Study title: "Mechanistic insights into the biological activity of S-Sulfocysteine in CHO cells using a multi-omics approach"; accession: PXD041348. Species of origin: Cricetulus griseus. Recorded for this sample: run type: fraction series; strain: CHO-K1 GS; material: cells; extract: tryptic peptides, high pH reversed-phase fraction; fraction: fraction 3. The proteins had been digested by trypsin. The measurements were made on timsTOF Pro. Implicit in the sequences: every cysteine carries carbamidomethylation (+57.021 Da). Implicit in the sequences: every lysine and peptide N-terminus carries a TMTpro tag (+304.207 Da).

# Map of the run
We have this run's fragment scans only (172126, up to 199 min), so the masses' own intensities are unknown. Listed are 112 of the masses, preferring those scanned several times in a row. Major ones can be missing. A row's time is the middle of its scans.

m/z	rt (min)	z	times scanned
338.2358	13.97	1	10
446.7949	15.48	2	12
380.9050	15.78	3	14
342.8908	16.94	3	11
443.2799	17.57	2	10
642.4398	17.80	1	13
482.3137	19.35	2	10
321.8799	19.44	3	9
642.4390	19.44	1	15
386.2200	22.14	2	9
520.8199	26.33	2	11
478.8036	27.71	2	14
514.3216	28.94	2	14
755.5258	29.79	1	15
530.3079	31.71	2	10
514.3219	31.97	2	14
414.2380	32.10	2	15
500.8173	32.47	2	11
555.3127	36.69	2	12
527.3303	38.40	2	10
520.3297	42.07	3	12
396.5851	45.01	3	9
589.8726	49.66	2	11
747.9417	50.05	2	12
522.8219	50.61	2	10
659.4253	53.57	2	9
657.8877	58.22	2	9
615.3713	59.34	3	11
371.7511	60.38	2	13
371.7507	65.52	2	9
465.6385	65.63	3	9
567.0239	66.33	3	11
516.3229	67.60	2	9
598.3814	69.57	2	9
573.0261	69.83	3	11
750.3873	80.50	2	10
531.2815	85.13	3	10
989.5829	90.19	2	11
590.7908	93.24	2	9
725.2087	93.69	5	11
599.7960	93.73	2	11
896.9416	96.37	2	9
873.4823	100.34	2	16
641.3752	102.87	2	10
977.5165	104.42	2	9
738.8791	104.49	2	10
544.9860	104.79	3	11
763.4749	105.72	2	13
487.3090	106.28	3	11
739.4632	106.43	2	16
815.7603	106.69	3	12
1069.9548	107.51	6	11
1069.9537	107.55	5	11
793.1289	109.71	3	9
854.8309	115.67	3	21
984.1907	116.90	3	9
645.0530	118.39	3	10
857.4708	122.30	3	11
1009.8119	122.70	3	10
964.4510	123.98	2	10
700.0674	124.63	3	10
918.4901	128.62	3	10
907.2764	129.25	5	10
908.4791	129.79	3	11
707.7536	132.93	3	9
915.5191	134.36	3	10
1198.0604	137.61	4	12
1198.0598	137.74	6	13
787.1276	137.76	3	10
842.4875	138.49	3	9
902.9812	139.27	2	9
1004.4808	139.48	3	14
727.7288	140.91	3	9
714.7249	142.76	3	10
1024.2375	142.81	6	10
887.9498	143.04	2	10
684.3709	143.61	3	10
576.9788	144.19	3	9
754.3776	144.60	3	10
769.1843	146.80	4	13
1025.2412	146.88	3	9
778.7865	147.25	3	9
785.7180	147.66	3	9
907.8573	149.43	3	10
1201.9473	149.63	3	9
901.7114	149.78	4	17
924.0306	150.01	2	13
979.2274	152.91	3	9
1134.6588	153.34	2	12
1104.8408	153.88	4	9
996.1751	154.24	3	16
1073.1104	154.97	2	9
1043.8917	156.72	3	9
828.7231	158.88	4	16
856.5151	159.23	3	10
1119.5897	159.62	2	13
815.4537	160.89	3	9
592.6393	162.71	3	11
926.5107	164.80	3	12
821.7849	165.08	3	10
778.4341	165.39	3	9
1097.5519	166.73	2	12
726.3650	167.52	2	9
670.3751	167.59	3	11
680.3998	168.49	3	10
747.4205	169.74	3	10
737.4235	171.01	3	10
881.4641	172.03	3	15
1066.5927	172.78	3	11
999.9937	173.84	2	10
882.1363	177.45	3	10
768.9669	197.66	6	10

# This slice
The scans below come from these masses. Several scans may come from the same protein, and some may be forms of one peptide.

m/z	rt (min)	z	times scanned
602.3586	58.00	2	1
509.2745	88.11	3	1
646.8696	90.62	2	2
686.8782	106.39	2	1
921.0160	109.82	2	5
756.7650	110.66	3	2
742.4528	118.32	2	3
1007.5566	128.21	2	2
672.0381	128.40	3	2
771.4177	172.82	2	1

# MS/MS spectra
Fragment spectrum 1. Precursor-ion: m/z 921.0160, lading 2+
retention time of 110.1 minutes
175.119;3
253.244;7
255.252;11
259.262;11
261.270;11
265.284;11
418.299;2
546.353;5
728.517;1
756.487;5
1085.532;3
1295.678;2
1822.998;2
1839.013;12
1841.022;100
Matched peaks: y1 at 175.12, y10 at 1085.53, y12 at 1295.68, b1 at 418.30, b2 at 546.35, b4 at 756.49, parent at 1841.02
Likeliest peptide: LQPLPPECVGSAIR (90%)

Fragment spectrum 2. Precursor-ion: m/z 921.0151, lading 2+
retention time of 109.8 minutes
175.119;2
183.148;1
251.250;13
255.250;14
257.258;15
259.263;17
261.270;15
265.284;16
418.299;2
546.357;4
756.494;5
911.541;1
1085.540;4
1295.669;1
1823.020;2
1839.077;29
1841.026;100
Same precursor as scan 1 and at about the same time. Shared peaks include scan 1's b1, b2, b4, y1, y10 and y12.
Matched peaks: y1 at 175.12, y10 at 1085.54, y12 at 1295.67, b1 at 418.30, b2 at 546.36, b4 at 756.49, parent at 1841.03
Likeliest peptide: LQPLPPECVGSAIR (90%)

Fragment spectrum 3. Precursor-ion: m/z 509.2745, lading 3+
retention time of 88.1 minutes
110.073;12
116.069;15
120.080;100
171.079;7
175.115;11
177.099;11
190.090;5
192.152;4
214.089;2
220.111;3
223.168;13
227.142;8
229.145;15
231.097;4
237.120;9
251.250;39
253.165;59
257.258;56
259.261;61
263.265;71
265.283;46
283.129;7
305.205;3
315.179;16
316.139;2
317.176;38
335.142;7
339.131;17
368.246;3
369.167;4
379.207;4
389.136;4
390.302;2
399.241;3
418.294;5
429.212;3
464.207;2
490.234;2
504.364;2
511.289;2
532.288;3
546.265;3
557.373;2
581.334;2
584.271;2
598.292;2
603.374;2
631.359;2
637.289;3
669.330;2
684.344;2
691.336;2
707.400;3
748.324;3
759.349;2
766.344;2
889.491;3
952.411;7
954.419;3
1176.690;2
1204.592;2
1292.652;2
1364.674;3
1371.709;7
Matched peaks: y1 at 175.12, y3 at 379.21, y5 at 637.29, y6 at 766.34, y7 at 952.41, b1 at 418.29, y4-H2O at 490.23, y6-H2O at 748.32, b2-NH3 at 557.37, a1 at 390.30, imm F at 120.08
Likeliest peptide: LRWEEEGFR (99%)

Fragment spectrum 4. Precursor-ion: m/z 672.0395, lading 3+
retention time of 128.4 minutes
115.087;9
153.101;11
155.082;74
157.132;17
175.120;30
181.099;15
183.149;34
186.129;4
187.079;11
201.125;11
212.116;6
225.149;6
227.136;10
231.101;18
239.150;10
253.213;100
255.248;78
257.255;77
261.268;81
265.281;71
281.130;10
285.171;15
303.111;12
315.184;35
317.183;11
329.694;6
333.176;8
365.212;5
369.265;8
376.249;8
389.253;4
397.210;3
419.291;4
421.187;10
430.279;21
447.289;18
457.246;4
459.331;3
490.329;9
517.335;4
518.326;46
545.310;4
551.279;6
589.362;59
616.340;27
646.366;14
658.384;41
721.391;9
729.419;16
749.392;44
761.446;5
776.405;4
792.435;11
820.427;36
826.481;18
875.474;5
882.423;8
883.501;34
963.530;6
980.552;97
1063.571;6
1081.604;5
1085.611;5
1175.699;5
Matched peaks: y1 at 175.12, y4 at 430.28, y5 at 545.31, y6 at 616.34, y7 at 729.42, y7++ at 365.21, y8 at 826.48, y9 at 883.50, y10 at 980.55, y11 at 1081.60, b1 at 376.25, b2 at 447.29, b3 at 518.33, b4 at 589.36, b5 at 749.39, b6 at 820.43, y10-NH3 at 963.53, y11-H2O at 1063.57, a2 at 419.29, a3 at 490.33, a6 at 792.44, int. AAC at 303.11, int. PLAD at 397.21, int. PGPLAD at 551.28
Likeliest peptide: AAAACALTPGPLADLAAR (99%)

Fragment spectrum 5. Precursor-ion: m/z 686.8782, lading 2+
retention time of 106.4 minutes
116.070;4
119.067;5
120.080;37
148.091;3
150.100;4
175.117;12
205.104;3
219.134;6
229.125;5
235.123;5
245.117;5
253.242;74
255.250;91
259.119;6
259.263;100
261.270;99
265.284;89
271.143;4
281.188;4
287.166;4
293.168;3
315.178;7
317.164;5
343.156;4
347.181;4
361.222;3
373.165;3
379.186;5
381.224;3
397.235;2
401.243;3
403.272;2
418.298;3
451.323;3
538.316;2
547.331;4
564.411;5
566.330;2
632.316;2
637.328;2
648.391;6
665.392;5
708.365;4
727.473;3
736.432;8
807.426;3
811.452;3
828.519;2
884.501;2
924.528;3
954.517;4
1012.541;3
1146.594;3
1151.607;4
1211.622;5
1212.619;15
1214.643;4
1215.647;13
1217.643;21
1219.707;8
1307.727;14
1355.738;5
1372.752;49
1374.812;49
Matched peaks: y1 at 175.12, y3 at 361.22, y5 at 637.33, y6 at 708.37, y7 at 807.43, y8 at 954.52, b2 at 566.33, b3 at 665.39, b4 at 736.43, b6 at 1012.54, parent at 1372.75, imm F at 120.08
Likeliest peptide: NFVAFEVSR (90%)

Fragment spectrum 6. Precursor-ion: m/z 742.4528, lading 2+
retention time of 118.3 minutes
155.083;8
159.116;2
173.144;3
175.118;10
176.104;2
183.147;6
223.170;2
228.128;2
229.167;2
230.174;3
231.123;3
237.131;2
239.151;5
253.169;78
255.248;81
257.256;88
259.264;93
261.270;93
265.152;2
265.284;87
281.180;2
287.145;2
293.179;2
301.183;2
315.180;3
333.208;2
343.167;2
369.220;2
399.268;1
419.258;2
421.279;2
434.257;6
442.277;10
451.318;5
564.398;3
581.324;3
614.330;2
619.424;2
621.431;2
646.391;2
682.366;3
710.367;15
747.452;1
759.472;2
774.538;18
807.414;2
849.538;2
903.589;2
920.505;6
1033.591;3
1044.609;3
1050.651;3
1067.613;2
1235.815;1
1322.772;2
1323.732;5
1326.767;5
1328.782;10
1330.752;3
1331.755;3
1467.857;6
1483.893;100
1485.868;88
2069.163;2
Matched peaks: y1 at 451.32, y2 at 564.40, y4 at 774.54, y5 at 903.59, y6 at 1050.65, b1 at 434.26, b2 at 581.32, b3 at 710.37, b4 at 807.41, b5 at 920.51, b6 at 1033.59, a3 at 682.37, parent at 1483.89
Likeliest peptide: EFEPLLK (90%)

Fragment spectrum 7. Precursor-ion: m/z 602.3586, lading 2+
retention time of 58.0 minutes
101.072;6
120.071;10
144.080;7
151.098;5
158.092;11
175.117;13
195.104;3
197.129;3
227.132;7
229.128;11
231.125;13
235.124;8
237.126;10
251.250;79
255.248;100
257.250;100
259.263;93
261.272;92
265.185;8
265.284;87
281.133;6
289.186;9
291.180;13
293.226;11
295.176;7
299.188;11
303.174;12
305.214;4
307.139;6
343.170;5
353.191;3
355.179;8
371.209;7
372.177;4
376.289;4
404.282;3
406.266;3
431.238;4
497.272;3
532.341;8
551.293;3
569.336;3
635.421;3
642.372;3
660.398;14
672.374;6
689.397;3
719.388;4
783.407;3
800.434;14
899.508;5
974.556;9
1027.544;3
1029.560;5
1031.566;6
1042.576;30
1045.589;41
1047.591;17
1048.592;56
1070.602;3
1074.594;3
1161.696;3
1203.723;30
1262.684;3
Matched peaks: y1 at 175.12, y2 at 303.17, y4 at 431.24, y6 at 672.37, y7 at 800.43, b1 at 404.28, b2 at 532.34, b3 at 660.40, y1-NH3 at 158.09, y3-NH3 at 343.17, y7-NH3 at 783.41, a1 at 376.29, imm Q at 101.07, tag ion at 305.21
Likeliest peptide: VQQLAGQR (90%)

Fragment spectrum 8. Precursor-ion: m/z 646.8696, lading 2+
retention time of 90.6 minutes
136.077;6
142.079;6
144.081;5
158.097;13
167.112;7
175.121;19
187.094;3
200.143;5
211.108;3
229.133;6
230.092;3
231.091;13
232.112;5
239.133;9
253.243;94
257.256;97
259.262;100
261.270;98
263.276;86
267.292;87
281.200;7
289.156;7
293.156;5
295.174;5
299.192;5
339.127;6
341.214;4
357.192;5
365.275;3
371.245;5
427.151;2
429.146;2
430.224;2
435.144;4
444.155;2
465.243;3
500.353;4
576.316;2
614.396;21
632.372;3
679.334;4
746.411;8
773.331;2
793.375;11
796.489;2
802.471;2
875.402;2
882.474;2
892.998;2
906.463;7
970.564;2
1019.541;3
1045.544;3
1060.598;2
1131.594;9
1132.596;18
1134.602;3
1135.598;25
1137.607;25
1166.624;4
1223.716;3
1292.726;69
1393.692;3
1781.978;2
Matched peaks: y1 at 175.12, y4 at 500.35, y5 at 614.40, b1 at 465.24, b3 at 679.33, b4 at 793.38, b5 at 906.46, b6 at 1019.54, y5-NH3++ at 299.19, parent at 1292.73
Likeliest peptide: CVDNILVR (80%); else other (20%)

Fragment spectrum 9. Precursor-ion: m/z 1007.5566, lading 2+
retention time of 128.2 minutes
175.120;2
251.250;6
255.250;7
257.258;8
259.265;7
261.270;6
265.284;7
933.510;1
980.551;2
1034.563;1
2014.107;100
Matched peaks: y1 at 175.12, y10 at 980.55, b7 at 933.51, b8 at 1034.56, parent at 2014.11
Likeliest peptide: AAAACALTPGPLADLAAR (60%); else other (40%)

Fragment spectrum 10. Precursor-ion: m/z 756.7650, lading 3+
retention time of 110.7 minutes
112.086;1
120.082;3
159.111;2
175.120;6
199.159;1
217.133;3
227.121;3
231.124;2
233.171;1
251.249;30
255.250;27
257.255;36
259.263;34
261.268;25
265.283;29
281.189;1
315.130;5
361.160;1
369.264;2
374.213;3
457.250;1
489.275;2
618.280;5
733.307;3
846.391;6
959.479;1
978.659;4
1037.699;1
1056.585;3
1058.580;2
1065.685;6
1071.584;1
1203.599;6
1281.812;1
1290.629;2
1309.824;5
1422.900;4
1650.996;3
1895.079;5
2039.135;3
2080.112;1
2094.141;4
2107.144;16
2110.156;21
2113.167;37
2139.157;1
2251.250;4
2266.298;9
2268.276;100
Matched peaks: y1 at 175.12, y3 at 374.21, y5 at 618.28, y6 at 733.31, y7 at 846.39, y8 at 959.48, y10 at 1203.60, y11 at 1290.63, b1++ at 369.26, b3 at 978.66, b4 at 1065.69, b6 at 1309.82, b7 at 1422.90, b9 at 1651.00, b11 at 1895.08, b13 at 2094.14, a4 at 1037.70, a6 at 1281.81, parent at 2268.28, imm R-NH3 at 112.09, imm F at 120.08
Likeliest peptide: KLQSPFILDEDQAR (90%)

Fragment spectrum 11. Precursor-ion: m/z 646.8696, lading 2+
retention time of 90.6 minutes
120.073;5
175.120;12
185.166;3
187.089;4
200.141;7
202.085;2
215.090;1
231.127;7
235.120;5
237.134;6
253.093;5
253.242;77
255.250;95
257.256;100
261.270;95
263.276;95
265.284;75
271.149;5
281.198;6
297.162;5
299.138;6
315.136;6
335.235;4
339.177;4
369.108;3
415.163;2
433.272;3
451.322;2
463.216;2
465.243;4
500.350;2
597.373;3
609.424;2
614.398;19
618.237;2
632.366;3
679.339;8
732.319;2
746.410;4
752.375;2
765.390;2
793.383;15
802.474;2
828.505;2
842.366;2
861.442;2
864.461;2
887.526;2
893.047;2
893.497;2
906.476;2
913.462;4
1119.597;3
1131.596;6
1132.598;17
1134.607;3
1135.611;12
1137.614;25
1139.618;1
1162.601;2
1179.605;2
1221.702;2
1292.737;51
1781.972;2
Matched peaks: y1 at 175.12, y4 at 500.35, y5 at 614.40, y7 at 828.51, b1 at 465.24, b3 at 679.34, b4 at 793.38, b5 at 906.48, y5-NH3 at 597.37, a4 at 765.39, parent at 1292.74
Likeliest peptide: CVDNILVR (60%); else other (40%)

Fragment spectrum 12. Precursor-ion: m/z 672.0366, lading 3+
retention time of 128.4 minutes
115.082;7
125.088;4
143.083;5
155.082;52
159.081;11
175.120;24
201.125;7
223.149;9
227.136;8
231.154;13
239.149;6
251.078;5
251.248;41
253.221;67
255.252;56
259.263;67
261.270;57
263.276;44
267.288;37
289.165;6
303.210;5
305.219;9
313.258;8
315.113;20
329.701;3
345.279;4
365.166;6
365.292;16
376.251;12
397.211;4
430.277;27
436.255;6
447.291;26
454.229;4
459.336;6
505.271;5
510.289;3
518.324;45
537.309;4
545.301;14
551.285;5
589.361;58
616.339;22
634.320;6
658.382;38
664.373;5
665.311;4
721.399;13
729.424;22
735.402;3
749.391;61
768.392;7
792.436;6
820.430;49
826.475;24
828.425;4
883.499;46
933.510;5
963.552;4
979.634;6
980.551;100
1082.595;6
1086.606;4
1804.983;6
Same precursor as scan 4 and at about the same time. Shared peaks include that scan's y1, y4, y5, y6, y7, y8, y9 and y10.
Matched peaks: y1 at 175.12, y4 at 430.28, y5 at 545.30, y6 at 616.34, y7 at 729.42, y8 at 826.48, y9 at 883.50, y10 at 980.55, b1 at 376.25, b2 at 447.29, b3 at 518.32, b4 at 589.36, b5 at 749.39, b6 at 820.43, b7 at 933.51, a5 at 721.40, a6 at 792.44, int. AA at 143.08, int. PG at 155.08, int. PGPLA at 436.26, int. PLADL at 510.29, int. PGPLAD at 551.29
Likeliest peptide: AAAACALTPGPLADLAAR (99%)

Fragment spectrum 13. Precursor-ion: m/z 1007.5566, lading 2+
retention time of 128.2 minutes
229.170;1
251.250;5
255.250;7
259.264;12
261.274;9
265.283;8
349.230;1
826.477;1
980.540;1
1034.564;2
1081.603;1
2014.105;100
The same neutral mass as scan 4, at another charge and at about the same time. Recurring here: that scan's y8, y10 and y11.
Matched peaks: y8 at 826.48, y10 at 980.54, y11 at 1081.60, b8 at 1034.56, parent at 2014.11
Likeliest peptide: AAAACALTPGPLADLAAR (60%); else other (40%)

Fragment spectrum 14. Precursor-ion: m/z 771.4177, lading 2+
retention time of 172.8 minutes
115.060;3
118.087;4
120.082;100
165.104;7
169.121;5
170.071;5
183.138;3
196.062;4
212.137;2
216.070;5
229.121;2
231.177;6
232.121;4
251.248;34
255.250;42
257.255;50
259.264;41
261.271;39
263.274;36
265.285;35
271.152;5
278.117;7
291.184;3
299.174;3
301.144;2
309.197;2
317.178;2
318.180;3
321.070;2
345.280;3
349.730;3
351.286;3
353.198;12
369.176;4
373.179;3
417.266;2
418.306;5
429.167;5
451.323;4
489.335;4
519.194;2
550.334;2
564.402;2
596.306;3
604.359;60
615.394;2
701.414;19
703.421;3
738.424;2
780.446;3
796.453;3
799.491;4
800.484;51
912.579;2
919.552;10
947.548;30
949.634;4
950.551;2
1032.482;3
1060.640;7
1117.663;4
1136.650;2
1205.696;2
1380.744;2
Matched peaks: y1 at 118.09, y2 at 278.12, b1 at 418.31, b2 at 489.34, b3 at 604.36, b4 at 701.41, b5 at 800.48, b6 at 947.55, b7 at 1060.64, b8 at 1117.66, a6 at 919.55, int. FIG at 318.18, imm F at 120.08
Likeliest peptide: LADPVFIGFCV (99%)

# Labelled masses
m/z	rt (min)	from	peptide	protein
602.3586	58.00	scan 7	VQQLAGQR	UDP-N-acetylhexosamine pyrophosphorylase-like protein 1 (G3IJB9)
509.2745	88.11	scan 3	LRWEEEGFR	UDP-N-acetylhexosamine pyrophosphorylase-like protein 1 (G3IJB9)
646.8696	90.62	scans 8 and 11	CVDNILVR (uncertain)	UDP-N-acetylhexosamine pyrophosphorylase-like protein 1 (G3IJB9), if the peptide is right
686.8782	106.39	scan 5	NFVAFEVSR	UDP-N-acetylhexosamine pyrophosphorylase-like protein 1 (G3IJB9)
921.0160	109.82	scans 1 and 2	LQPLPPECVGSAIR	UDP-N-acetylhexosamine pyrophosphorylase-like protein 1 (G3IJB9)
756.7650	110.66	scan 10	KLQSPFILDEDQAR	UDP-N-acetylhexosamine pyrophosphorylase-like protein 1 (G3IJB9)
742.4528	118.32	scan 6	EFEPLLK	UDP-N-acetylhexosamine pyrophosphorylase-like protein 1 (G3IJB9)
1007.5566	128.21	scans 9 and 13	AAAACALTPGPLADLAAR (uncertain)	UDP-N-acetylhexosamine pyrophosphorylase-like protein 1 (G3IJB9), if the peptide is right
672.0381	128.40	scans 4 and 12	AAAACALTPGPLADLAAR	UDP-N-acetylhexosamine pyrophosphorylase-like protein 1 (G3IJB9)
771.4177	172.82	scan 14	LADPVFIGFCV	UDP-N-acetylhexosamine pyrophosphorylase-like protein 1 (G3IJB9)

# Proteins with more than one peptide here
- Scans 1, 2, 3, 4, 5, 6, 7, 10, 12 and 14: 8 peptides of UDP-N-acetylhexosamine pyrophosphorylase-like protein 1 (I79_023952, G3IJB9). These scans cover residues 53-84, 91-99, 149-156, 262-272, 347-353, 410-418 and 503-516 of its 523 residues. Scans 8, 9, 11 and 13 may belong here too.